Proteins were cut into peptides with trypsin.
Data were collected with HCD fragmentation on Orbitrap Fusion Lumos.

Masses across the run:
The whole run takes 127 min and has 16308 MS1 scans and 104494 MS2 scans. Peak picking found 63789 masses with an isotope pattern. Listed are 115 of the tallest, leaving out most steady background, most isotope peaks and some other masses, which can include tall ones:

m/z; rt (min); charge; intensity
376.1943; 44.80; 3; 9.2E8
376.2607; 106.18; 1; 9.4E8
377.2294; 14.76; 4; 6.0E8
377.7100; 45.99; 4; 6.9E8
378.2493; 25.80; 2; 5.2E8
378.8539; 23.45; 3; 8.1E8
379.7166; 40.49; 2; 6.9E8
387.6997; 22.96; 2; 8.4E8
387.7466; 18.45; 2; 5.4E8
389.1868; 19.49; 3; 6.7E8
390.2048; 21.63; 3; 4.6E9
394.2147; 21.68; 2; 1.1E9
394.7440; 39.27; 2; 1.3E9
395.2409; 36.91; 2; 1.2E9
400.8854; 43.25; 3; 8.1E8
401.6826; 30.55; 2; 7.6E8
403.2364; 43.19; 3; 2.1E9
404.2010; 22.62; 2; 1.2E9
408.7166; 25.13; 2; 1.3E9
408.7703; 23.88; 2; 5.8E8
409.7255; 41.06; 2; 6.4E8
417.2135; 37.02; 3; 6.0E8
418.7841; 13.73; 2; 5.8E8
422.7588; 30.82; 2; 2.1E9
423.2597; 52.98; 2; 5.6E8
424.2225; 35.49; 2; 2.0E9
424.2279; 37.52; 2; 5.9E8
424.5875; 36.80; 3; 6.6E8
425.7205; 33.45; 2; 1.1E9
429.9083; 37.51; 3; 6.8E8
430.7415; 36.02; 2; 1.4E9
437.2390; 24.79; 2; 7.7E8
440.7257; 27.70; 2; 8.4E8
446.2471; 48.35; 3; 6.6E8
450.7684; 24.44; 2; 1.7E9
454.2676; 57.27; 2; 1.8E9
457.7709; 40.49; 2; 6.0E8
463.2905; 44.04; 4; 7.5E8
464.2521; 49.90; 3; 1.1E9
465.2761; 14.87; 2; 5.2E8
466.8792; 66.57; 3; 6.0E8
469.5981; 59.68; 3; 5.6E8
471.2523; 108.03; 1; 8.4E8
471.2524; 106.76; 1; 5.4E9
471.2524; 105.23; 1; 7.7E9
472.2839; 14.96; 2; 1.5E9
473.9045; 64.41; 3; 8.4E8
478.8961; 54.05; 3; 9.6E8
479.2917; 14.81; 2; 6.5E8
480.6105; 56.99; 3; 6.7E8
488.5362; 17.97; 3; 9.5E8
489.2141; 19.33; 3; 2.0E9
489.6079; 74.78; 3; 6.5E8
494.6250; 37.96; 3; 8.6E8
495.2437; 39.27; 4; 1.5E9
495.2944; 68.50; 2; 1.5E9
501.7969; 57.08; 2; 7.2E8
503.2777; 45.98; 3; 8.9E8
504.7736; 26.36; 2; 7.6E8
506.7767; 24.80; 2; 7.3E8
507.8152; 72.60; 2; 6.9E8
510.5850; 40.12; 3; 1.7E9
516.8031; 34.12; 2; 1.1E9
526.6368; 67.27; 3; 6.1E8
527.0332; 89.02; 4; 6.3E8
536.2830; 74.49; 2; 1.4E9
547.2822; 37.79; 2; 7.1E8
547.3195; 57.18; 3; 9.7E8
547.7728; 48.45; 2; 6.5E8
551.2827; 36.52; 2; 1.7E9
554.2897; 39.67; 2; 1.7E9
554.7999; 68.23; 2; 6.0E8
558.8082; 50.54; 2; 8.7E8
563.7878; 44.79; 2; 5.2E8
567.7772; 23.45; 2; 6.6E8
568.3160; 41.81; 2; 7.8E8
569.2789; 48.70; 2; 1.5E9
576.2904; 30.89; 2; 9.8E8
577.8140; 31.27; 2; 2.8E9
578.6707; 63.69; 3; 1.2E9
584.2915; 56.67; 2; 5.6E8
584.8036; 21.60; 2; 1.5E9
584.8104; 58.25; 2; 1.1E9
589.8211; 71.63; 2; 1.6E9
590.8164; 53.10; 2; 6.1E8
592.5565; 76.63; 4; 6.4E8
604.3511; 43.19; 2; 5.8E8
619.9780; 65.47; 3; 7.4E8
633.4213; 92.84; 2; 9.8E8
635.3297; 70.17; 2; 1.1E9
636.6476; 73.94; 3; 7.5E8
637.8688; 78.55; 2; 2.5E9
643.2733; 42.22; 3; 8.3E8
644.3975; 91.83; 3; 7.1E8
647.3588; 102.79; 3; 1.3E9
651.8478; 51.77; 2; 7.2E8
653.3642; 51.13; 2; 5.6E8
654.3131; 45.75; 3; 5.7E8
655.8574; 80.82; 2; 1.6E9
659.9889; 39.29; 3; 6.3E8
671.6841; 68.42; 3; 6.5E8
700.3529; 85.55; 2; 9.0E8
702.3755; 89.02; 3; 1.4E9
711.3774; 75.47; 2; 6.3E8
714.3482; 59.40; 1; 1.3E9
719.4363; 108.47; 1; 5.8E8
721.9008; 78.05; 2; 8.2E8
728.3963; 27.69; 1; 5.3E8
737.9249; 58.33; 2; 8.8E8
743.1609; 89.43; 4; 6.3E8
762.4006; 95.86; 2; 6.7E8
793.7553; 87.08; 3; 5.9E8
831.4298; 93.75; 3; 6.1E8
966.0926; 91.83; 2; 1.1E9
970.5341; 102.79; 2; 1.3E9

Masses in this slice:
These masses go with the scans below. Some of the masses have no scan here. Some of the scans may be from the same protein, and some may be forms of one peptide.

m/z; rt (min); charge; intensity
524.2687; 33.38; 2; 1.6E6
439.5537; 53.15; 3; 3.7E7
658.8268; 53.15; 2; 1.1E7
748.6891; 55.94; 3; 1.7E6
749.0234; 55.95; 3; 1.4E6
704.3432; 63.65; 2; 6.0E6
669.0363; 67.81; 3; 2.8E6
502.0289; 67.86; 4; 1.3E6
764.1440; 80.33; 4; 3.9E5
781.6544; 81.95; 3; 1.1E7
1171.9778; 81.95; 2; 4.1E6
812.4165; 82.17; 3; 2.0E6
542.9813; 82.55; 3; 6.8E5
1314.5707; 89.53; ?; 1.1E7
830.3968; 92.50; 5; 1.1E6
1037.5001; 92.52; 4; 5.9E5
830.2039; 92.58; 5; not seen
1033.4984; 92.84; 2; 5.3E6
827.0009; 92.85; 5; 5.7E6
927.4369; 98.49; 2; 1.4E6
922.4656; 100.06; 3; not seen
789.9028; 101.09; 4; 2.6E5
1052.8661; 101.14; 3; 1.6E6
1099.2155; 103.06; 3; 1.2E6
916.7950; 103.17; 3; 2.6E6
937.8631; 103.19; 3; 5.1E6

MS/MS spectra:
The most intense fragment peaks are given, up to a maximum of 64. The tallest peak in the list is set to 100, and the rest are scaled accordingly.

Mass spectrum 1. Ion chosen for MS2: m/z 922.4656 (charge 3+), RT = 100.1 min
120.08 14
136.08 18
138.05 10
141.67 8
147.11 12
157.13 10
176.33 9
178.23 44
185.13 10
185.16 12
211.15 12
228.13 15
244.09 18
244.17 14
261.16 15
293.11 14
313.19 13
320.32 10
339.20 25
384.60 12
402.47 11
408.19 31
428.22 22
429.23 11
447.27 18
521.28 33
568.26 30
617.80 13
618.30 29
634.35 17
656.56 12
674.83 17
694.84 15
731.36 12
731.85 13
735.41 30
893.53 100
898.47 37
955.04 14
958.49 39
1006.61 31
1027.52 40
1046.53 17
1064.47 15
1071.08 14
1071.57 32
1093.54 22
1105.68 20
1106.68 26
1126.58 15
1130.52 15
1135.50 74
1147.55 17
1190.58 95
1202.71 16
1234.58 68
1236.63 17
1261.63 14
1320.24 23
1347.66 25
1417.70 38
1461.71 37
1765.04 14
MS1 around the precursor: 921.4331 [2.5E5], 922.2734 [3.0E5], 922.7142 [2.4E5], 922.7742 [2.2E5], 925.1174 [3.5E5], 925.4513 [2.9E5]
Match: DFGTHYITEAVLGGIYEYTLIM[Oxidation]NK at M+1 - 90%
Ion assignments: 120.08 [Imm-F]; 136.08 [Imm-Y]; 147.11 [y1+]; 228.13 [int. LGG]; 261.16 [y2+]; 293.11 [int. YE]; 408.19 [y3+]; 521.28 [y4+]; 568.26 [b10++]; 617.80 [b11++]; 618.30 [b11++ isotope]; 634.35 [y5+]; 731.36 [b14++]; 735.41 [y6+]; 898.47 [y7+]; 1027.52 [y8+]; 1064.47 [b9+]; 1126.58 [y9-CH4SO+]; 1135.50 [b10+]; 1190.58 [y9+]; 1234.58 [b11+]; 1347.66 [b12+]; 1417.70 [y12+]; 1461.71 [b14+]

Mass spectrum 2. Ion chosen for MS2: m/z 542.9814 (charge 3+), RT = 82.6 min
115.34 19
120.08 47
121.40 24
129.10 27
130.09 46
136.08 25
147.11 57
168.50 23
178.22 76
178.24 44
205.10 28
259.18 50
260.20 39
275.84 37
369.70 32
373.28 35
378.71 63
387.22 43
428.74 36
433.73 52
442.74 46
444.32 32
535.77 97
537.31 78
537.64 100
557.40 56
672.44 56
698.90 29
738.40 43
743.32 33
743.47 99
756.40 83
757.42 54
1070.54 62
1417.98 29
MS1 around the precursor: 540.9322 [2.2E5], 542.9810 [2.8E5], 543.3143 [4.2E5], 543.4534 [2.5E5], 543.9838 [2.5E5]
Match: [Delta:H(2)C(2)]-LFREPSQADIALLK - 75%
Ion assignments: 120.08 [Imm-F]; 129.10 [y1-H2O+]; 130.09 [y1-NH3+]; 147.11 [y1+]; 259.18 [a2+]; 260.20 [y2+]; 369.70 [b6-H2O++]; 373.28 [y3+]; 378.71 [b6++]; 433.73 [b7-H2O++]; 442.74 [b7++]; 444.32 [y4+]; 535.77 [b9++]; 537.31 [precursor-NH3+++]; 537.64 [precursor-NH3+++ isotope]; 557.40 [y5+]; 672.44 [y6+]; 738.40 [b6-H2O+]; 743.47 [y7+]; 756.40 [b6+]; 1070.54 [b9+]

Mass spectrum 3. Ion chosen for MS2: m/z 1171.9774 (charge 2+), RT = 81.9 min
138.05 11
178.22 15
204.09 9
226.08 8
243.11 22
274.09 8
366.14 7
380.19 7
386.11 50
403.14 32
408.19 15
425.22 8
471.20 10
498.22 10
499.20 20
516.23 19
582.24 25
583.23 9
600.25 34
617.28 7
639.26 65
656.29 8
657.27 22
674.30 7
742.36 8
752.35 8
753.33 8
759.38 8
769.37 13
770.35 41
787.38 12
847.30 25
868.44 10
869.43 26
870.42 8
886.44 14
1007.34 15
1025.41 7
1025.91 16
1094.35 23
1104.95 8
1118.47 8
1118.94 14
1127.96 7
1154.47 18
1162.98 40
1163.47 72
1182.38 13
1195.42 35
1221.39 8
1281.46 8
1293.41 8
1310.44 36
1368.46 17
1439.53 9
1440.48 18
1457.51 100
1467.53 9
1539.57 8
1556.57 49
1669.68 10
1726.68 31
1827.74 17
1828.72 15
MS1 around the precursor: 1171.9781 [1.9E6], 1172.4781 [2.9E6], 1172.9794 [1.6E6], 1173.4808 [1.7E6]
Match: QNC[Carbamidomethyl]LTGLVFDTSC[Carbamidomethyl]HC[Carbamidomethyl]C[Carbamidomethyl]NWA - 99%
Ion assignments: 226.08 [b2-NH3+]; 243.11 [b2+]; 386.11 [b3-NH3+]; 403.14 [b3+]; 498.22 [b4-H2O+]; 499.20 [b4-NH3+]; 516.23 [b4+]; 600.25 [b5-NH3+]; 617.28 [b5+]; 656.29 [b6-H2O+]; 657.27 [b6-NH3+]; 674.30 [b6+]; 759.38 [a7+]; 769.37 [b7-H2O+]; 770.35 [b7-NH3+]; 787.38 [b7+]; 847.30 [y6+]; 868.44 [b8-H2O+]; 869.43 [b8-NH3+]; 886.44 [b8+]; 1007.34 [y7+]; 1025.41 [b17-H2O++]; 1025.91 [b17-NH3++]; 1094.35 [y8+]; 1118.94 [b18-NH3++]; 1162.98 [precursor-H2O++]; 1163.47 [precursor-NH3++]; 1195.42 [y9+]; 1293.41 [y10-NH3+]; 1310.44 [y10+]; 1440.48 [y11-NH3+]; 1457.51 [y11+]; 1539.57 [y12-NH3+]; 1556.57 [y12+]; 1669.68 [y13+]; 1726.68 [y14+]; 1827.74 [y15+]

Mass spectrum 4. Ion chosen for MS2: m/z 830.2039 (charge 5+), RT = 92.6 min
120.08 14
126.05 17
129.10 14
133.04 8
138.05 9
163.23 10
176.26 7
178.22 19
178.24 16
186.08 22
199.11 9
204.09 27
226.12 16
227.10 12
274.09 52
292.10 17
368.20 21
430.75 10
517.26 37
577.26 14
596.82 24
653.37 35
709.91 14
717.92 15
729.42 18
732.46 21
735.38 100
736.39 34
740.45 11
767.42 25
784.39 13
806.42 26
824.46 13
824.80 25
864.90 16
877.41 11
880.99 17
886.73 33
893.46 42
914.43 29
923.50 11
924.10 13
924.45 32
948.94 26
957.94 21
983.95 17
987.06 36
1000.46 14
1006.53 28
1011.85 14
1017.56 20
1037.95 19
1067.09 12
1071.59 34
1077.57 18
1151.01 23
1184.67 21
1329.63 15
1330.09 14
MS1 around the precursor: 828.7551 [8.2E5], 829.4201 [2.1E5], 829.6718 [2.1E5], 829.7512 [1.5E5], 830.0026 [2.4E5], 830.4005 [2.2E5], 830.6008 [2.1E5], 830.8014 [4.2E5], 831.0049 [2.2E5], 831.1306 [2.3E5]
Match: LM[Oxidation]VESHHSLRDDYEVSC[Carbamidomethyl]PELDQLVEAALSAPGVYGSR at M+1 - 90%
Ion assignments: 133.04 [Imm-C(cam)]; 226.12 [int. APG]; 368.20 [y7++]; 735.38 [y7+]; 736.39 [y15-H2O++]; 806.42 [y8+]; 864.90 [b14++]; 893.46 [y9+]; 914.43 [b15++]; 923.50 [y18++]; 924.10 [b23+++]; 948.94 [b16-H2O++]; 957.94 [b16++]; 1006.53 [y10+]; 1037.95 [b17++]; 1077.57 [y11+]; 1151.01 [b19++]

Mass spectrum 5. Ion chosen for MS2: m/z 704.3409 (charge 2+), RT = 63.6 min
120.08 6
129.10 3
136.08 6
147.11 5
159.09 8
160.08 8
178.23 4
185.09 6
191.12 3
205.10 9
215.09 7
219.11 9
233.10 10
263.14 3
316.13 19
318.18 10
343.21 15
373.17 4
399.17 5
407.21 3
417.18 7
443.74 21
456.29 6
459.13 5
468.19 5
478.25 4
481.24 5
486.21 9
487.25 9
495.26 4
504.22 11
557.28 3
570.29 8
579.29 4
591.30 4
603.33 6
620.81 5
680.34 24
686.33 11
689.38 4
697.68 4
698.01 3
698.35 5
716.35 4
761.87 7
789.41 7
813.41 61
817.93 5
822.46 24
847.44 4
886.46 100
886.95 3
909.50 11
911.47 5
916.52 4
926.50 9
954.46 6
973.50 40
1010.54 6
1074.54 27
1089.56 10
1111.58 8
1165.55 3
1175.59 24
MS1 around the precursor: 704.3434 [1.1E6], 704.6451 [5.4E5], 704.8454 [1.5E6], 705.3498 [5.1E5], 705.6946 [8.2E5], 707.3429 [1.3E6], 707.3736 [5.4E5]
Match: MTTTSPWM[Oxidation]LPAR - 99%
Ion assignments: 159.09 [Imm-W]; 185.09 [int. SP]; 205.10 [a2+]; 215.09 [b2-H2O+]; 233.10 [b2+]; 316.13 [b3-H2O+]; 343.21 [y3+]; 417.18 [b4-H2O+]; 443.74 [y7++]; 456.29 [y4+]; 478.25 [y8-H2O++]; 487.25 [y8++]; 504.22 [b5-H2O+]; 579.29 [y10-H2O++]; 603.33 [y5+]; 789.41 [y6+]; 822.46 [y7-CH4SO+]; 886.46 [y7+]; 909.50 [y8-CH4SO+]; 973.50 [y8+]; 1010.54 [y9-CH4SO+]; 1074.54 [y9+]; 1175.59 [y10+]

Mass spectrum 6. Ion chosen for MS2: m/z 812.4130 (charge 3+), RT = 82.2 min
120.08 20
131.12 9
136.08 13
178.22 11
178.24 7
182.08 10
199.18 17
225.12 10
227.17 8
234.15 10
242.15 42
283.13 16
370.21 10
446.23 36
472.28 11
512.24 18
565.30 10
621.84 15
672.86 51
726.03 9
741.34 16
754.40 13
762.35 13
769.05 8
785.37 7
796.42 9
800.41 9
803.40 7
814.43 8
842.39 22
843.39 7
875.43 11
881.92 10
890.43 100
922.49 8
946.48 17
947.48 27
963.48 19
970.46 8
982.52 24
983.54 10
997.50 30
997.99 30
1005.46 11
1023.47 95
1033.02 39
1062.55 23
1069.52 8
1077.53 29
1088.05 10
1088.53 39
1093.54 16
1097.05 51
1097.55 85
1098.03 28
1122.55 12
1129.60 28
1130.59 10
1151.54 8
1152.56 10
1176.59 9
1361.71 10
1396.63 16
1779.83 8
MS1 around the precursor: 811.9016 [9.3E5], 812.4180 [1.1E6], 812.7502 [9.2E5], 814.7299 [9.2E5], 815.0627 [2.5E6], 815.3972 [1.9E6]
Match: LQQATLPILSNADC[Carbamidomethyl]REFWGSK at M+1 - 85%
Ion assignments: 120.08 [Imm-F]; 225.12 [b2-NH3+]; 234.15 [y2+]; 242.15 [b2+]; 370.21 [b3+]; 446.23 [y7-H2O++]; 785.37 [y13++]; 881.92 [y15-NH3++]; 890.43 [y15++]; 997.50 [y17++]; 1033.02 [y18++]; 1088.05 [y19-H2O++]; 1088.53 [y19-NH3++]; 1097.05 [y19++]; 1097.55 [y19++ isotope]; 1152.56 [y20-NH3++]; 1779.83 [y15+]

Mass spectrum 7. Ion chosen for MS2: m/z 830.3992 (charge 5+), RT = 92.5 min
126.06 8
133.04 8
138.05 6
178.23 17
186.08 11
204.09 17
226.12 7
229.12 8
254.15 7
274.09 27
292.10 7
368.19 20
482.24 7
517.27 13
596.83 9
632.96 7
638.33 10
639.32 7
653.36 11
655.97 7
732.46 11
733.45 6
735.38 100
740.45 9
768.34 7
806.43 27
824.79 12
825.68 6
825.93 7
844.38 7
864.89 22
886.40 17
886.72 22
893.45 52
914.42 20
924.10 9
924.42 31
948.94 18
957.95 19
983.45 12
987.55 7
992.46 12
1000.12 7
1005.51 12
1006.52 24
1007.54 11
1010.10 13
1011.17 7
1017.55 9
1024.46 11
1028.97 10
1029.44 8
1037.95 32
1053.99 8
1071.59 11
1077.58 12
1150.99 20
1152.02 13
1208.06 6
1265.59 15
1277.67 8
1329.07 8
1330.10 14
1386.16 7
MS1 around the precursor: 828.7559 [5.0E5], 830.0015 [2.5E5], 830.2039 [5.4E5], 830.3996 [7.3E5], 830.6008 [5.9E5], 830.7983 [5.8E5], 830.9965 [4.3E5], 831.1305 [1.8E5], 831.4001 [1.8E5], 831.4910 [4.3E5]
Match: LM[Oxidation]VESHHSLRDDYEVSC[Carbamidomethyl]PELDQLVEAALSAPGVYGSR at M+2 - 85%
Ion assignments: 133.04 [Imm-C(cam)]; 226.12 [int. APG]; 229.12 [int. VE]; 254.15 [int. PGV]; 368.19 [y7++]; 482.24 [y4+]; 638.33 [y6+]; 639.32 [y13++]; 735.38 [y7+]; 806.43 [y8+]; 864.89 [b14++]; 886.40 [b22+++]; 893.45 [y9+]; 914.42 [b15++]; 924.10 [b23+++]; 948.94 [b16-H2O++]; 957.95 [b16++]; 1000.12 [b25+++]; 1006.52 [y10+]; 1028.97 [b17-H2O++]; 1029.44 [b17-NH3++]; 1037.95 [b17++]; 1077.58 [y11+]; 1150.99 [b19++]; 1265.59 [y24-NH3++]; 1277.67 [y13+]; 1329.07 [b22++]

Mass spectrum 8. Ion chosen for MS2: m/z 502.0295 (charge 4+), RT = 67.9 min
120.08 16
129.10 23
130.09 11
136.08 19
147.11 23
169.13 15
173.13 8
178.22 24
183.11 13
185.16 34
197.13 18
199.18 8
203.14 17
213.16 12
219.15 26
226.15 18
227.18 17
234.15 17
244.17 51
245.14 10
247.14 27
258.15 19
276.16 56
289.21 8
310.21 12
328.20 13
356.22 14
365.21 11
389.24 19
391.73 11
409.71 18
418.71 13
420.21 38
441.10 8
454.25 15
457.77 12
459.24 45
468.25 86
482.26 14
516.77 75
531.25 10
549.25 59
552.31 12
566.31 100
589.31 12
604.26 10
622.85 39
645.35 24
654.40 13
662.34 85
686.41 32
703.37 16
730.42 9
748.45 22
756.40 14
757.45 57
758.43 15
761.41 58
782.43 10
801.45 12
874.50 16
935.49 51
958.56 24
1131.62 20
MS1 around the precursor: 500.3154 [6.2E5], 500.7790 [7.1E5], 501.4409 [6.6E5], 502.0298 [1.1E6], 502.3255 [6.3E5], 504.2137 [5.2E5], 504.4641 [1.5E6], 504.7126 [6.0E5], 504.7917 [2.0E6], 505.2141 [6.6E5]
Match: HRWPATSVPVIVIEGESK - 99%
Ion assignments: 129.10 [y1-H2O+]; 130.09 [y1-NH3+]; 147.11 [y1+]; 169.13 [int. VP-CO]; 185.16 [int. VI-CO]; 197.13 [int. VP]; 213.16 [int. VI]; 234.15 [y2+]; 276.16 [b2-H2O+]; 310.21 [int. PVI]; 409.71 [b7-H2O++]; 418.71 [b7++]; 420.21 [y4+]; 459.24 [b8-H2O++]; 468.25 [b8++]; 516.77 [b9++]; 531.25 [y5-H2O+]; 549.25 [y5+]; 566.31 [b10++]; 622.85 [b11++]; 662.34 [y6+]; 761.41 [y7+]; 874.50 [y8+]; 935.49 [b8+]; 1131.62 [b10+]

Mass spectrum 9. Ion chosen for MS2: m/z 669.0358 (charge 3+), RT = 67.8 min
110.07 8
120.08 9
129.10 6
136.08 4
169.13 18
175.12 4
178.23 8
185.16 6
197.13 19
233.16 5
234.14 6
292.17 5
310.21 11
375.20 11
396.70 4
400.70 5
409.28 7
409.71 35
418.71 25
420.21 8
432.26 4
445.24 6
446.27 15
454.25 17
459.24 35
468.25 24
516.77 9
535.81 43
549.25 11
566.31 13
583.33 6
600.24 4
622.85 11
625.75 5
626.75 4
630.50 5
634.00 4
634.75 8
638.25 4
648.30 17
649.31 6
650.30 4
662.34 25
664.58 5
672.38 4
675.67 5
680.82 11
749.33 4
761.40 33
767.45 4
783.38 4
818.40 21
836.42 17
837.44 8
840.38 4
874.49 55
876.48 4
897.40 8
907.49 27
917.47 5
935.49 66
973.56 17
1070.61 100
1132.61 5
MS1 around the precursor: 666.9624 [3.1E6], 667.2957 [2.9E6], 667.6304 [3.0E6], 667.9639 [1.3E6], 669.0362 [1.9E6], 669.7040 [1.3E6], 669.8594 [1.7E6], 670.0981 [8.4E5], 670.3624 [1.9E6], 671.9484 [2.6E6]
Same neutral mass as scan 8, at another charge and at about the same time. The peaks in common include that scan's b10++, b11++, y2+, y4+, y5+, y6+, y7+ and y8+.
Match: HRWPATSVPVIVIEGESK - 99%
Ion assignments: 110.07 [Imm-H]; 129.10 [y1-H2O+]; 169.13 [int. VP-CO]; 197.13 [int. VP]; 234.14 [y2+]; 310.21 [int. PVI]; 375.20 [b6++]; 409.28 [int. VPVI]; 409.71 [b7-H2O++]; 418.71 [b7++]; 420.21 [y4+]; 459.24 [b8-H2O++]; 468.25 [b8++]; 516.77 [b9++]; 535.81 [y10++]; 549.25 [y5+]; 566.31 [b10++]; 622.85 [b11++]; 662.34 [y6+]; 672.38 [b12++]; 761.40 [y7+]; 818.40 [b7-H2O+]; 836.42 [b7+]; 874.49 [y8+]; 907.49 [a8+]; 917.47 [b8-H2O+]; 935.49 [b8+]; 973.56 [y9+]; 1070.61 [y10+]

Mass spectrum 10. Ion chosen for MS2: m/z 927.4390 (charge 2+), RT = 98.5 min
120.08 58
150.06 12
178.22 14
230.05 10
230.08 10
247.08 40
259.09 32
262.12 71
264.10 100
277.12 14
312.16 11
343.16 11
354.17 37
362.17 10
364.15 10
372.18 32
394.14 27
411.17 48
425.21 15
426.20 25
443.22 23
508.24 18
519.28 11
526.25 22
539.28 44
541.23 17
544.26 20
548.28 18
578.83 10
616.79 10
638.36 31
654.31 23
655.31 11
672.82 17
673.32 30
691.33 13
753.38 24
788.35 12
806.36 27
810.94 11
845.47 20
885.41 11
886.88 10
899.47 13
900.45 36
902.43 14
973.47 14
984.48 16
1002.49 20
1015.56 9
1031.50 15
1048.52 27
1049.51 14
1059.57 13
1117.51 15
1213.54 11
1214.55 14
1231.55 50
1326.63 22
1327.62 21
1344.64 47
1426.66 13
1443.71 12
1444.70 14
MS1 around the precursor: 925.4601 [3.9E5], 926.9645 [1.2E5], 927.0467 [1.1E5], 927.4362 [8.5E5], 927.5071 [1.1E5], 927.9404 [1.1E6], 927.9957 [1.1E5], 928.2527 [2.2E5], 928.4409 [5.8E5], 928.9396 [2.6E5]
Match: EELATFDPVDNIVFNM - 99%
Ion assignments: 120.08 [Imm-F]; 150.06 [y1+]; 247.08 [y2-NH3+]; 259.09 [b2+]; 262.12 [int. FN]; 264.10 [y2+]; 312.16 [int. DPV]; 343.16 [int. DNI]; 354.17 [b3-H2O+]; 364.15 [int. TFD]; 372.18 [b3+]; 394.14 [y3-NH3+]; 411.17 [y3+]; 425.21 [b4-H2O+]; 426.20 [int. PVDN]; 443.22 [b4+]; 526.25 [b5-H2O+]; 539.28 [int. PVDNI]; 544.26 [b5+]; 638.36 [int. PVDNIV]; 673.32 [b6-H2O+]; 691.33 [b6+]; 788.35 [b7-H2O+]; 806.36 [b7+]; 885.41 [b8-H2O+]; 984.48 [b9-H2O+]; 1002.49 [b9+]; 1031.50 [y9-NH3+]; 1048.52 [y9+]; 1117.51 [b10+]; 1213.54 [b11-H2O+]; 1214.55 [b11-H2O+ isotope]; 1231.55 [b11+]; 1326.63 [b12-H2O+]; 1327.62 [b12-NH3+]; 1344.64 [b12+]; 1426.66 [b13-NH3+]; 1443.71 [b13+]

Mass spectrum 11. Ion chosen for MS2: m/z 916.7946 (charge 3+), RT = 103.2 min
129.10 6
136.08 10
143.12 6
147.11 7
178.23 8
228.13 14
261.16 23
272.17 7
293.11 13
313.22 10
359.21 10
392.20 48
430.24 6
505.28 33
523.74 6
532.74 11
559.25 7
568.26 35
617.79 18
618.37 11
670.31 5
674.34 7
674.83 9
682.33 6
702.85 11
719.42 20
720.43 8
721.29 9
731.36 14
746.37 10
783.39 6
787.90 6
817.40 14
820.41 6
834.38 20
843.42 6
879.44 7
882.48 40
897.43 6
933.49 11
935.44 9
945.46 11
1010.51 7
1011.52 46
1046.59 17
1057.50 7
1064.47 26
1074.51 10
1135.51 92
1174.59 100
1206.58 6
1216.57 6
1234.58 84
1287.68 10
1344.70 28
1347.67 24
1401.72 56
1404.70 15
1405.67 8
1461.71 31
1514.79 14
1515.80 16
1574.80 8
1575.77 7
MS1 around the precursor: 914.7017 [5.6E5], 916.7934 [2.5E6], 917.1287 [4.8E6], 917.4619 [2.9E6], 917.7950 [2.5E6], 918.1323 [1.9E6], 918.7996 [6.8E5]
Match: DFGTHYITEAVLGGIYEYTLIMNK - 99%
Ion assignments: 129.10 [y1-H2O+]; 136.08 [Imm-Y]; 147.11 [y1+]; 228.13 [int. LGG]; 261.16 [y2+]; 293.11 [int. YE]; 392.20 [y3+]; 505.28 [y4+]; 523.74 [b9-H2O++]; 532.74 [b9++]; 559.25 [b10-H2O++]; 568.26 [b10++]; 617.79 [b11++]; 618.37 [y5+]; 674.34 [b12++]; 702.85 [b13++]; 719.42 [y6+]; 721.29 [b6+]; 731.36 [b14++]; 787.90 [b15++]; 834.38 [b7+]; 882.48 [y7+]; 935.44 [b8+]; 1011.52 [y8+]; 1064.47 [b9+]; 1135.51 [b10+]; 1174.59 [y9+]; 1206.58 [a11+]; 1216.57 [b11-H2O+]; 1234.58 [b11+]; 1287.68 [y10+]; 1344.70 [y11+]; 1347.67 [b12+]; 1401.72 [y12+]; 1461.71 [b14+]; 1514.79 [y13+]; 1515.80 [y13+ isotope]; 1574.80 [b15+]

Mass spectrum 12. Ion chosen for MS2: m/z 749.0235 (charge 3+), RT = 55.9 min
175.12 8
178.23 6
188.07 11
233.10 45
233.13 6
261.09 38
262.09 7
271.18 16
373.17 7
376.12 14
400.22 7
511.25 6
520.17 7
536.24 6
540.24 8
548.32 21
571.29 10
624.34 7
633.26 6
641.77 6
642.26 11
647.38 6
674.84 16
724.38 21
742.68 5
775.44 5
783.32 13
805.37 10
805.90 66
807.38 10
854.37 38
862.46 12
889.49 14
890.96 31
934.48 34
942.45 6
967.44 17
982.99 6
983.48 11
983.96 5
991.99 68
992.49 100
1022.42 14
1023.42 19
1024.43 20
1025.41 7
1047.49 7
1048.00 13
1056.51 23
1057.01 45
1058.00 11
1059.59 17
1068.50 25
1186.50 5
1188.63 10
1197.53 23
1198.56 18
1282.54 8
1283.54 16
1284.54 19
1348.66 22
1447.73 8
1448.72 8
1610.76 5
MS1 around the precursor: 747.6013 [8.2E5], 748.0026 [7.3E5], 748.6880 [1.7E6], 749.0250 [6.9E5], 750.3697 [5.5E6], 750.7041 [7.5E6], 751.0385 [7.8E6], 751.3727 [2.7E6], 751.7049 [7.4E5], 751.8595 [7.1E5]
Match: MEDSGIYVC[Carbamidomethyl]EGINQVGTSRK at M+2 - 99%
Ion assignments: 233.10 [a2+]; 261.09 [b2+]; 373.17 [int. DSGI]; 376.12 [b3+]; 520.17 [b5+]; 548.32 [y5+]; 633.26 [b6+]; 647.38 [y6+]; 674.84 [y12++]; 724.38 [y13++]; 742.68 [precursor-NH3+++]; 775.44 [y7+]; 805.90 [y14++]; 862.46 [y15++]; 889.49 [y8+]; 890.96 [y16++]; 934.48 [y17++]; 982.99 [y18-H2O++]; 983.48 [y18-NH3++]; 991.99 [y18++]; 992.49 [y18++ isotope]; 1047.49 [y19-H2O++]; 1048.00 [y19-NH3++]; 1056.51 [y19++]; 1057.01 [y19++ isotope]; 1059.59 [y10+]; 1188.63 [y11+]; 1348.66 [y12+]; 1447.73 [y13+]; 1448.72 [y13+ isotope]

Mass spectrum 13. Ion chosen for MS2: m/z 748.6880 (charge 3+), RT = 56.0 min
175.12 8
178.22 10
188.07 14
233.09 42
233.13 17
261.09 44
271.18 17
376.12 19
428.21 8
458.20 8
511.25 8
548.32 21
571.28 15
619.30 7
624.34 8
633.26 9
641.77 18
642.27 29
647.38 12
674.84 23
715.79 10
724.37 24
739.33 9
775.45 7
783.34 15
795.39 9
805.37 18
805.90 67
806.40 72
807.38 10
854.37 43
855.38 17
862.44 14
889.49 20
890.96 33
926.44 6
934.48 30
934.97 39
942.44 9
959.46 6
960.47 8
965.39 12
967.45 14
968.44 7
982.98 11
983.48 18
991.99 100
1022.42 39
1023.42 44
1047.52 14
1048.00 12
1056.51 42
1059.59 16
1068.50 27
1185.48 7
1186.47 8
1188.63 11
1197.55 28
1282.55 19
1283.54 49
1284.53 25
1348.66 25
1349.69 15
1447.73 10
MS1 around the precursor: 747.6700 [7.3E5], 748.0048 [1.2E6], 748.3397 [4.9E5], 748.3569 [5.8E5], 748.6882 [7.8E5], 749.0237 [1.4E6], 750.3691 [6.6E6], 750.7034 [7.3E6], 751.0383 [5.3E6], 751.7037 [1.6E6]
Match: MEDSGIYVC[Carbamidomethyl]EGINQVGTSRK at M+1 - 99%
Ion assignments: 233.09 [a2+]; 261.09 [b2+]; 376.12 [b3+]; 548.32 [y5+]; 633.26 [b6+]; 647.38 [y6+]; 674.84 [y12++]; 724.37 [y13++]; 775.45 [y7+]; 805.90 [y14++]; 806.40 [y14++ isotope]; 862.44 [y15++]; 889.49 [y8+]; 890.96 [y16++]; 934.48 [y17++]; 934.97 [y17++ isotope]; 982.98 [y18-H2O++]; 983.48 [y18-NH3++]; 991.99 [y18++]; 1048.00 [y19-NH3++]; 1056.51 [y19++]; 1059.59 [y10+]; 1188.63 [y11+]; 1348.66 [y12+]; 1447.73 [y13+]

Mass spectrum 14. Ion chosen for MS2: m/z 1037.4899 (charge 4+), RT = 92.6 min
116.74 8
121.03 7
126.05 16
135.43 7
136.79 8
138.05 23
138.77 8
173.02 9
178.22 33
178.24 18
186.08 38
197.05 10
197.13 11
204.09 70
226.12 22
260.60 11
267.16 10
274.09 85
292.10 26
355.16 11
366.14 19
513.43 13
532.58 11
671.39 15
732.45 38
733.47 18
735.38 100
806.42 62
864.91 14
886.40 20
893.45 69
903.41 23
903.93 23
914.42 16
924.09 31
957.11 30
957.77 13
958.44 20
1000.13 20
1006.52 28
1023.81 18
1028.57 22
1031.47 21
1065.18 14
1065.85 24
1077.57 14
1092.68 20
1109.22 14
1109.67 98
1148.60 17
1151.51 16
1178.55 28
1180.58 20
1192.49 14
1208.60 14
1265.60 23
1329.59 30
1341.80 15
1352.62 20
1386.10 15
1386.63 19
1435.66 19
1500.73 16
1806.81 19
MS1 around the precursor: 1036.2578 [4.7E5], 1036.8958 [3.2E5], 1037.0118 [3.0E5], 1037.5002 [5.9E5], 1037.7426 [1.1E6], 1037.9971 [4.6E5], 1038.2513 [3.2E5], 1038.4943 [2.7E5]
Match: LM[Oxidation]VESHHSLRDDYEVSC[Carbamidomethyl]PELDQ[Deamidated]LVEAALSAPGVYGSR - 35%
Ion assignments: 226.12 [int. APG]; 735.38 [y7+]; 806.42 [y8+]; 893.45 [y9+]; 914.42 [b15++]; 1006.52 [y10+]; 1077.57 [y11+]; 1148.60 [y12+]; 1265.60 [y24-H2O++]; 1329.59 [b22++]; 1386.10 [b23++]; 1435.66 [b24++]

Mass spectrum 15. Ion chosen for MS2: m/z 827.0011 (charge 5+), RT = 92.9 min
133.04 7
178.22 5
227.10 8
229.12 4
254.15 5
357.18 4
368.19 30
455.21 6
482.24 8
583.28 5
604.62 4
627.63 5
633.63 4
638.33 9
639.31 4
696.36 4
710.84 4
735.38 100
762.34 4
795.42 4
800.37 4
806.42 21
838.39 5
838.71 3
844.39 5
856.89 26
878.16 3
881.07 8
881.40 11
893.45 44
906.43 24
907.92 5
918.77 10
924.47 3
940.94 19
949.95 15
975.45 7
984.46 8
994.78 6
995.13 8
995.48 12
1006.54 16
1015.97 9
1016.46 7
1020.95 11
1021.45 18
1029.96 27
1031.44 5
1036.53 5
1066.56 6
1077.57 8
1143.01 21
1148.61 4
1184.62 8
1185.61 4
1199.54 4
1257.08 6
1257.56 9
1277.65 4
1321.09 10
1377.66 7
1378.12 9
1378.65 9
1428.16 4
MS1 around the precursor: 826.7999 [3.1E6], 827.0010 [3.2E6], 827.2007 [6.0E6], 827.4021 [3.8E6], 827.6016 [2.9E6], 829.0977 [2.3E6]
Match: LMVESHHSLRDDYEVSC[Carbamidomethyl]PELDQLVEAALSAPGVYGSR at M+1 - 99%
Ion assignments: 133.04 [Imm-C(cam)]; 227.10 [int. PE]; 229.12 [int. VE]; 254.15 [int. PGV]; 357.18 [int. LDQ]; 368.19 [y7++]; 455.21 [int. PELD]; 482.24 [y4+]; 583.28 [int. PELDQ]; 604.62 [b15+++]; 633.63 [b16+++]; 638.33 [y6+]; 696.36 [int. PELDQL]; 710.84 [b12++]; 735.38 [y7+]; 762.34 [b19+++]; 806.42 [y8+]; 856.89 [b14++]; 893.45 [y9+]; 906.43 [b15++]; 918.77 [b23+++]; 940.94 [b16-H2O++]; 949.95 [b16++]; 1006.54 [y10+]; 1020.95 [b17-H2O++]; 1021.45 [b17-NH3++]; 1029.96 [b17++]; 1036.53 [y20++]; 1077.57 [y11+]; 1143.01 [b19++]; 1148.61 [y12+]; 1199.54 [b20++]; 1277.65 [y13+]; 1321.09 [b22++]

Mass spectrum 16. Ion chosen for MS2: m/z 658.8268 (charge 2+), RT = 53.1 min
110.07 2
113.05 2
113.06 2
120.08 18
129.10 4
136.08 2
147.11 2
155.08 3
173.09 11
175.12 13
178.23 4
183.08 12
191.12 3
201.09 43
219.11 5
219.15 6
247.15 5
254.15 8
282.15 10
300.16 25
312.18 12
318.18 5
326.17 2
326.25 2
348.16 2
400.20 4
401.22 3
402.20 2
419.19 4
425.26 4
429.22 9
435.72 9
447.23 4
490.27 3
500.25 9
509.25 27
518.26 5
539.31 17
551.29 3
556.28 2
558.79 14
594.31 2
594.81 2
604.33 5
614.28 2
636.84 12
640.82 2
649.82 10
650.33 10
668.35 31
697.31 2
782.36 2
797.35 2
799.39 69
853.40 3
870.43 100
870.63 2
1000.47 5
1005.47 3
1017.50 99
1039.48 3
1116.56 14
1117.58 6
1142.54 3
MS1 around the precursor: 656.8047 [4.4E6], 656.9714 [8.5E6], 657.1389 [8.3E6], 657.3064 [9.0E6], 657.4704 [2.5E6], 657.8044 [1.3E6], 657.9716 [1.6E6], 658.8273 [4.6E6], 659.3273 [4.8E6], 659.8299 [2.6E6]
Match: EAVFAMENIHR - 99%
Ion assignments: 110.07 [Imm-H]; 120.08 [Imm-F]; 173.09 [a2+]; 175.12 [y1+]; 183.08 [b2-H2O+]; 191.12 [int. FA-CO]; 201.09 [b2+]; 219.11 [int. FA]; 219.15 [int. VF-CO]; 247.15 [int. VF]; 282.15 [b3-H2O+]; 300.16 [b3+]; 312.18 [y2+]; 318.18 [int. AVF]; 400.20 [y6++]; 425.26 [y3+]; 429.22 [b4-H2O+]; 435.72 [y7++]; 447.23 [b4+]; 490.27 [a5+]; 500.25 [b5-H2O+]; 509.25 [y8++]; 518.26 [b5+]; 539.31 [y4+]; 558.79 [y9++]; 649.82 [precursor-H2O++]; 650.33 [precursor-H2O++ isotope]; 668.35 [y5+]; 782.36 [y6-NH3+]; 799.39 [y6+]; 853.40 [y7-NH3+]; 870.43 [y7+]; 1000.47 [y8-NH3+]; 1005.47 [b9+]; 1017.50 [y8+]; 1116.56 [y9+]; 1142.54 [b10+]

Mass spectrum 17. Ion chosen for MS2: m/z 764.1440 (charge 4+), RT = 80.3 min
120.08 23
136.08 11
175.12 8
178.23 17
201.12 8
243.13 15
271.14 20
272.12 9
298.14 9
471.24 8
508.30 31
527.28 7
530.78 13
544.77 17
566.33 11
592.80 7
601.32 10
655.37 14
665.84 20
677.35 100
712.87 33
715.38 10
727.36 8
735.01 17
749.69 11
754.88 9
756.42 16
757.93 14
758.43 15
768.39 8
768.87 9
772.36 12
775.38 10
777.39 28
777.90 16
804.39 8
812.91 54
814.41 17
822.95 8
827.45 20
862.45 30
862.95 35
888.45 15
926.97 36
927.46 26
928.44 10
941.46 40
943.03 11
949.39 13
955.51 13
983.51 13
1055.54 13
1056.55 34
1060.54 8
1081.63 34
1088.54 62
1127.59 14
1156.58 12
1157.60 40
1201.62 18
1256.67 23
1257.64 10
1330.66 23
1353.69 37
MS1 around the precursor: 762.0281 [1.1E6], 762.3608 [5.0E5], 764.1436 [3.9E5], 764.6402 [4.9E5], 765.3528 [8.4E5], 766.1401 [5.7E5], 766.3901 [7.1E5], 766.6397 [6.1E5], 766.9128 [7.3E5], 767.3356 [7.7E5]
Match: LRLEGEDQFLEVAEAPEATQATFPVHR - 99%
Ion assignments: 120.08 [Imm-F]; 175.12 [y1+]; 243.13 [int. LE]; 298.14 [int. EAP]; 471.24 [b8++]; 508.30 [y4+]; 544.77 [b9++]; 592.80 [b10-NH3++]; 601.32 [b10++]; 655.37 [y5+]; 665.84 [b11++]; 677.35 [y12++]; 712.87 [y13++]; 715.38 [b12++]; 756.42 [y6+]; 768.39 [y14-H2O++]; 768.87 [y14-NH3++]; 777.39 [y14++]; 804.39 [y15-NH3++]; 812.91 [y15++]; 827.45 [y7+]; 862.45 [y16++]; 862.95 [y16++ isotope]; 926.97 [y17++]; 941.46 [b8+]; 955.51 [y8+]; 983.51 [y18++]; 1056.55 [y9+]; 1060.54 [a9+]; 1088.54 [b9+]; 1127.59 [y10+]; 1201.62 [b10+]; 1330.66 [b11+]; 1353.69 [y12+]

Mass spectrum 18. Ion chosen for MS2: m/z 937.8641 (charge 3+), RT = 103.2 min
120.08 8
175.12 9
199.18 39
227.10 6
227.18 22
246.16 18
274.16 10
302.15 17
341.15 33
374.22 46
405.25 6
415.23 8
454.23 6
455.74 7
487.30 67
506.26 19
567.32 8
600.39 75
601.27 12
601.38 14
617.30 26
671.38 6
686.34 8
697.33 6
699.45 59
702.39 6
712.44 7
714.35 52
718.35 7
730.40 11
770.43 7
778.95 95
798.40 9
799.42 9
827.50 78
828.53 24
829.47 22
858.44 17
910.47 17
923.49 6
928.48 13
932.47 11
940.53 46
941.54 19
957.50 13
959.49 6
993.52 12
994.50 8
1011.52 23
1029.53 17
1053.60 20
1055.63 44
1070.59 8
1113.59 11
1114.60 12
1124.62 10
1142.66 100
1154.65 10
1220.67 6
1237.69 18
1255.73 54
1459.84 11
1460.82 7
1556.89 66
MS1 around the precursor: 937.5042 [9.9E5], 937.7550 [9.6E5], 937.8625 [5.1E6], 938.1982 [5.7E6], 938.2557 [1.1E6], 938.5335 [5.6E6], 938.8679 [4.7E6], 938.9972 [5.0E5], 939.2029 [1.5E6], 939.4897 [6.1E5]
Match: IIPENPYILTTPGFLSDIQVIIQAR - 99%
Ion assignments: 120.08 [Imm-F]; 175.12 [y1+]; 199.18 [a2+]; 227.10 [int. PE]; 227.18 [b2+]; 246.16 [y2+]; 302.15 [int. PGF]; 341.15 [int. PEN]; 374.22 [y3+]; 415.23 [int. PGFL]; 454.23 [int. IPEN]; 487.30 [y4+]; 567.32 [b5+]; 600.39 [y5+]; 617.30 [int. PGFLSD]; 699.45 [y6+]; 714.35 [int. PENPYI]; 770.43 [y14-NH3++]; 778.95 [y14++]; 827.50 [y7+]; 829.47 [y15++]; 923.49 [b8-NH3+]; 940.53 [b8+]; 1053.60 [b9+]; 1055.63 [y9+]; 1142.66 [y10+]; 1154.65 [b10+]; 1237.69 [b11-H2O+]; 1459.84 [y13+]; 1556.89 [y14+]

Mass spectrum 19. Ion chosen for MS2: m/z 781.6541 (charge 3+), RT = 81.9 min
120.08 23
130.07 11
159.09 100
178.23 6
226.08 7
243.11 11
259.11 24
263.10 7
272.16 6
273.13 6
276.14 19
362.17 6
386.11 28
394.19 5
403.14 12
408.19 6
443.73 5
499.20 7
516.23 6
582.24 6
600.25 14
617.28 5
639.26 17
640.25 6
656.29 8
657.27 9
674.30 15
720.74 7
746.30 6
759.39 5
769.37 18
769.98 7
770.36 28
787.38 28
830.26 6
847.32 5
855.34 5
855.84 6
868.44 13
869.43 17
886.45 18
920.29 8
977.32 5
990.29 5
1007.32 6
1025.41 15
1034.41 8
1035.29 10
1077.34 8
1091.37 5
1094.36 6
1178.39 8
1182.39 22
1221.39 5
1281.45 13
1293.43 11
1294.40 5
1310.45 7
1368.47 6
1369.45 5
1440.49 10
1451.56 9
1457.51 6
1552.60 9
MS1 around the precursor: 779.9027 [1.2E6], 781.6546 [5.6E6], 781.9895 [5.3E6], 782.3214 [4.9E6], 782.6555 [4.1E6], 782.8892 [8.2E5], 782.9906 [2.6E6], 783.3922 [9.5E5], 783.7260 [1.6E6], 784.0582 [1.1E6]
Same neutral mass as scan 3, in a different charge state and at about the same time. Shared peaks include scan 3's b4+, b5+, b6+, b7+, b8+, y8+, y10+ and y11+.
Match: QNC[Carbamidomethyl]LTGLVFDTSC[Carbamidomethyl]HC[Carbamidomethyl]C[Carbamidomethyl]NWA - 99%
Ion assignments: 120.08 [Imm-F]; 159.09 [Imm-W]; 226.08 [b2-NH3+]; 243.11 [b2+]; 263.10 [int. FD]; 272.16 [int. LTG]; 276.14 [y2+]; 362.17 [int. VFD]; 386.11 [b3-NH3+]; 403.14 [b3+]; 499.20 [b4-NH3+]; 516.23 [b4+]; 600.25 [b5-NH3+]; 617.28 [b5+]; 656.29 [b6-H2O+]; 657.27 [b6-NH3+]; 674.30 [b6+]; 720.74 [y11-NH3++]; 759.39 [a7+]; 769.37 [b7-H2O+]; 770.36 [b7-NH3+]; 787.38 [b7+]; 855.34 [y14-NH3++]; 855.84 [y14-NH3++ isotope]; 868.44 [b8-H2O+]; 869.43 [b8-NH3+]; 886.45 [b8+]; 1025.41 [b17-H2O++]; 1034.41 [b17++]; 1077.34 [y8-NH3+]; 1094.36 [y8+]; 1178.39 [y9-NH3+]; 1310.45 [y10+]; 1440.49 [y11-NH3+]; 1457.51 [y11+]

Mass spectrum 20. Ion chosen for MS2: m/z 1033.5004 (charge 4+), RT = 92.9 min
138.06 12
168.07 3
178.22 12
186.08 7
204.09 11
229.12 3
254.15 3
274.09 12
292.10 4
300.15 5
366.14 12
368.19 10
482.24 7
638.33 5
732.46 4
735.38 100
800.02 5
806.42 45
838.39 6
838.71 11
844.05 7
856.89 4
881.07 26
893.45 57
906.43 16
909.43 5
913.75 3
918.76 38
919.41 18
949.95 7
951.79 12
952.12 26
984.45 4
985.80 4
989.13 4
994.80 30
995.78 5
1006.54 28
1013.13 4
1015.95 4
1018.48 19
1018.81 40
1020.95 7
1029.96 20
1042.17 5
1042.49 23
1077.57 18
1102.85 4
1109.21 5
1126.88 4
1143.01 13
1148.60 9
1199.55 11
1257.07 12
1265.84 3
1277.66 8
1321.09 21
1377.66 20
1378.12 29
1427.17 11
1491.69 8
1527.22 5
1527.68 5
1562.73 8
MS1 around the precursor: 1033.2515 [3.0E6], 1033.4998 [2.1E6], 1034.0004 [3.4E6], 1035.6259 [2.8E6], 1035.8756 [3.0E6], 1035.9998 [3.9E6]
Match: LMVESHHSLRDDYEVSC[Carbamidomethyl]PELDQLVEAALSAPGVYGSR at M+1 - 99%
Ion assignments: 229.12 [int. VE]; 254.15 [int. PGV]; 300.15 [int. VEA]; 368.19 [y7++]; 482.24 [y4+]; 638.33 [y6+]; 735.38 [y7+]; 800.02 [b20+++]; 806.42 [y8+]; 838.39 [b21+++]; 856.89 [b14++]; 881.07 [b22+++]; 893.45 [y9+]; 906.43 [b15++]; 918.76 [b23+++]; 949.95 [b16++]; 951.79 [b24+++]; 952.12 [b24+++ isotope]; 994.80 [b25+++]; 1006.54 [y10+]; 1018.48 [b26+++]; 1018.81 [b26+++ isotope]; 1020.95 [b17-H2O++]; 1029.96 [b17++]; 1042.17 [b27+++]; 1077.57 [y11+]; 1143.01 [b19++]; 1148.60 [y12+]; 1199.55 [b20++]; 1257.07 [b21++]; 1277.66 [y13+]; 1321.09 [b22++]; 1377.66 [b23++]; 1427.17 [b24++]; 1491.69 [b25++]; 1527.22 [b26++]; 1562.73 [b27++]

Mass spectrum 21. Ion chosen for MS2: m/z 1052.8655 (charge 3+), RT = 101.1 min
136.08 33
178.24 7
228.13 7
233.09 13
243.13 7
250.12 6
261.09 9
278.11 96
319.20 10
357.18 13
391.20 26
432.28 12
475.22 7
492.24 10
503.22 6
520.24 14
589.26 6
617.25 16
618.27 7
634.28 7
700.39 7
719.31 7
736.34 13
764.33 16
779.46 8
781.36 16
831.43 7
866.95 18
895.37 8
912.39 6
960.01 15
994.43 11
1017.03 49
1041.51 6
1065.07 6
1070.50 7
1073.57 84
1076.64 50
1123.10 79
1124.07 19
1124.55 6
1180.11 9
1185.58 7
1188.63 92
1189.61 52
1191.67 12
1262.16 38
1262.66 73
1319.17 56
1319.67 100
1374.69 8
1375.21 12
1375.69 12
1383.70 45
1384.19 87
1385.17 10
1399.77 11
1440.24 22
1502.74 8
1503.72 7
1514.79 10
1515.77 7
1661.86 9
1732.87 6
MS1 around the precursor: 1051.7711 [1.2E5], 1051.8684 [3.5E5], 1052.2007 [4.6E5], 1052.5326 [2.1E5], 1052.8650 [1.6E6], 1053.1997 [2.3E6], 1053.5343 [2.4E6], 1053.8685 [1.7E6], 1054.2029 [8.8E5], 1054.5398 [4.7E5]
Match: YNLENFMVINSVAFDHADPSIFTVLTAK - 99%
Ion assignments: 136.08 [Imm-Y]; 228.13 [int. NL]; 243.13 [int. LE]; 250.12 [a2+]; 261.09 [b2-NH3+]; 278.11 [b2+]; 319.20 [y3+]; 357.18 [int. NLE]; 391.20 [b3+]; 432.28 [y4+]; 503.22 [b4-NH3+]; 520.24 [b4+]; 617.25 [b5-NH3+]; 634.28 [b5+]; 700.39 [y13++]; 764.33 [b6-NH3+]; 779.46 [y7+]; 781.36 [b6+]; 831.43 [y15++]; 866.95 [y16++]; 895.37 [b7-NH3+]; 912.39 [b7+]; 960.01 [y18++]; 994.43 [b8-NH3+]; 1017.03 [y19++]; 1065.07 [y20-NH3++]; 1073.57 [y20++]; 1076.64 [y10+]; 1123.10 [y21++]; 1124.55 [b9+]; 1180.11 [y22-NH3++]; 1188.63 [y22++]; 1191.67 [y11+]; 1262.16 [y23++]; 1262.66 [y23++ isotope]; 1319.17 [y24++]; 1319.67 [y24++ isotope]; 1374.69 [y25-H2O++]; 1375.21 [y25-NH3++]; 1383.70 [y25++]; 1384.19 [y25++ isotope]; 1399.77 [y13+]; 1440.24 [y26++]; 1514.79 [y14+]; 1661.86 [y15+]; 1732.87 [y16+]

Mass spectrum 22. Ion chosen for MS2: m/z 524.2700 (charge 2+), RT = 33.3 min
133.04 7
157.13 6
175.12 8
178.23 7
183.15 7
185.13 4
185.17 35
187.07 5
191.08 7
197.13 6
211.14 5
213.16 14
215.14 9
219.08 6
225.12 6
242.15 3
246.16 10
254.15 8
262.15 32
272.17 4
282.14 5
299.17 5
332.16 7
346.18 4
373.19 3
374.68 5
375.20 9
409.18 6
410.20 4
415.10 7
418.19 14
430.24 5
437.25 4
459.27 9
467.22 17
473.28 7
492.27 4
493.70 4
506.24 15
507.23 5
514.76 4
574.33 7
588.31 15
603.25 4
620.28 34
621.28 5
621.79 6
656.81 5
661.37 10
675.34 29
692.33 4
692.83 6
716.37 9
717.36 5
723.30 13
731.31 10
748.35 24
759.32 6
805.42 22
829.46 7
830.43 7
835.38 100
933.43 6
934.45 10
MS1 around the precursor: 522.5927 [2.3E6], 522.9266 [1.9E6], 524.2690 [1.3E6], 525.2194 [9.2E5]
Match: LVC[Carbamidomethyl]SELNGR - 99%
Ion assignments: 133.04 [Imm-C(cam)]; 175.12 [y1+]; 185.17 [a2+]; 213.16 [b2+]; 346.18 [y3+]; 373.19 [b3+]; 409.18 [y7-H2O++]; 418.19 [y7++]; 459.27 [y4+]; 588.31 [y5+]; 675.34 [y6+]; 835.38 [y7+]; 934.45 [y8+]
Looks chimeric with: EGLQNMEAR/2 at m/z 524.25, with 187.07 [b2+]; 246.16 [y2+]; 375.20 [y3+]; 506.24 [y4+]; 620.28 [y5+]; 748.35 [y6+]

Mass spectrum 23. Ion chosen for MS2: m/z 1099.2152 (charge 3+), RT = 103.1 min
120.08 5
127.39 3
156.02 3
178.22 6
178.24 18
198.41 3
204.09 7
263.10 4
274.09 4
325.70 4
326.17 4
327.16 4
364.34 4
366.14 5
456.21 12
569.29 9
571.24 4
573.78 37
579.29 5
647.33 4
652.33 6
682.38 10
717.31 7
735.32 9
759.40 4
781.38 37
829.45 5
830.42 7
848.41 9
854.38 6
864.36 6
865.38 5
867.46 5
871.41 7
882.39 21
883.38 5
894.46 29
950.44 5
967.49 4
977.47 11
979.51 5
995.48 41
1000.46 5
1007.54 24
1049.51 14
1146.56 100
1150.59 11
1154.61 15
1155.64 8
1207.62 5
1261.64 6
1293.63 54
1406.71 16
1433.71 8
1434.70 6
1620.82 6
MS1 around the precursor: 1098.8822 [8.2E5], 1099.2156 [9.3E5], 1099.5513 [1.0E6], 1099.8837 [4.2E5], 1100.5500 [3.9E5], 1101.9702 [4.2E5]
Match: LFSEEEFLPLDPTQELIFPPELMTMAEK at M+1 - 90%
Ion assignments: 120.08 [Imm-F]; 326.17 [int. PLD]; 456.21 [int. PTQE]; 569.29 [int. PTQEL]; 573.78 [y10++]; 579.29 [y5+]; 652.33 [int. PLDPTQ]; 682.38 [int. PTQELI]; 717.31 [b6-H2O+]; 735.32 [b6+]; 882.39 [b7+]; 977.47 [b8-H2O+]; 995.48 [b8+]; 1049.51 [y9+]; 1146.56 [y10+]; 1150.59 [y20++]; 1293.63 [y11+]; 1406.71 [y12+]

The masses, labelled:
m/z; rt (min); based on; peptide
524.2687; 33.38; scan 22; LVC[Carbamidomethyl]SELNGR
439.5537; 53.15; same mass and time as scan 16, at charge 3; EAVFAMENIHR
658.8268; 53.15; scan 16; EAVFAMENIHR
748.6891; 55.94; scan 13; MEDSGIYVC[Carbamidomethyl]EGINQVGTSRK at M+1
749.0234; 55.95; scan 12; MEDSGIYVC[Carbamidomethyl]EGINQVGTSRK at M+2
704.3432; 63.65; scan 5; MTTTSPWM[Oxidation]LPAR
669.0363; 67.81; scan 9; HRWPATSVPVIVIEGESK
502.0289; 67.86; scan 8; HRWPATSVPVIVIEGESK
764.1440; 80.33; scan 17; LRLEGEDQFLEVAEAPEATQATFPVHR
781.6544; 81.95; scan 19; QNC[Carbamidomethyl]LTGLVFDTSC[Carbamidomethyl]HC[Carbamidomethyl]C[Carbamidomethyl]NWA
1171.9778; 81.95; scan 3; QNC[Carbamidomethyl]LTGLVFDTSC[Carbamidomethyl]HC[Carbamidomethyl]C[Carbamidomethyl]NWA
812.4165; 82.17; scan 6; LQQATLPILSNADC[Carbamidomethyl]REFWGSK at M+1
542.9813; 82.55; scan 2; [Delta:H(2)C(2)]-LFREPSQADIALLK (uncertain)
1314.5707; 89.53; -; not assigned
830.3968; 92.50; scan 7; LM[Oxidation]VESHHSLRDDYEVSC[Carbamidomethyl]PELDQLVEAALSAPGVYGSR at M+2
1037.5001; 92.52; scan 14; LM[Oxidation]VESHHSLRDDYEVSC[Carbamidomethyl]PELDQ[Deamidated]LVEAALSAPGVYGSR (only a guess)
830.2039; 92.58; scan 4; LM[Oxidation]VESHHSLRDDYEVSC[Carbamidomethyl]PELDQLVEAALSAPGVYGSR at M+1
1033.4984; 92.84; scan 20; LMVESHHSLRDDYEVSC[Carbamidomethyl]PELDQLVEAALSAPGVYGSR at M+1
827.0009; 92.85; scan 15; LMVESHHSLRDDYEVSC[Carbamidomethyl]PELDQLVEAALSAPGVYGSR at M+1
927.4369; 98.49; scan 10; EELATFDPVDNIVFNM
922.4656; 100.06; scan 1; DFGTHYITEAVLGGIYEYTLIM[Oxidation]NK at M+1
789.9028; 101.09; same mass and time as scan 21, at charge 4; YNLENFMVINSVAFDHADPSIFTVLTAK
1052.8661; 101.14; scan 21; YNLENFMVINSVAFDHADPSIFTVLTAK
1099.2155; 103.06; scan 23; LFSEEEFLPLDPTQELIFPPELMTMAEK at M+1
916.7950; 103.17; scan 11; DFGTHYITEAVLGGIYEYTLIMNK
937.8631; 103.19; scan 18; IIPENPYILTTPGFLSDIQVIIQAR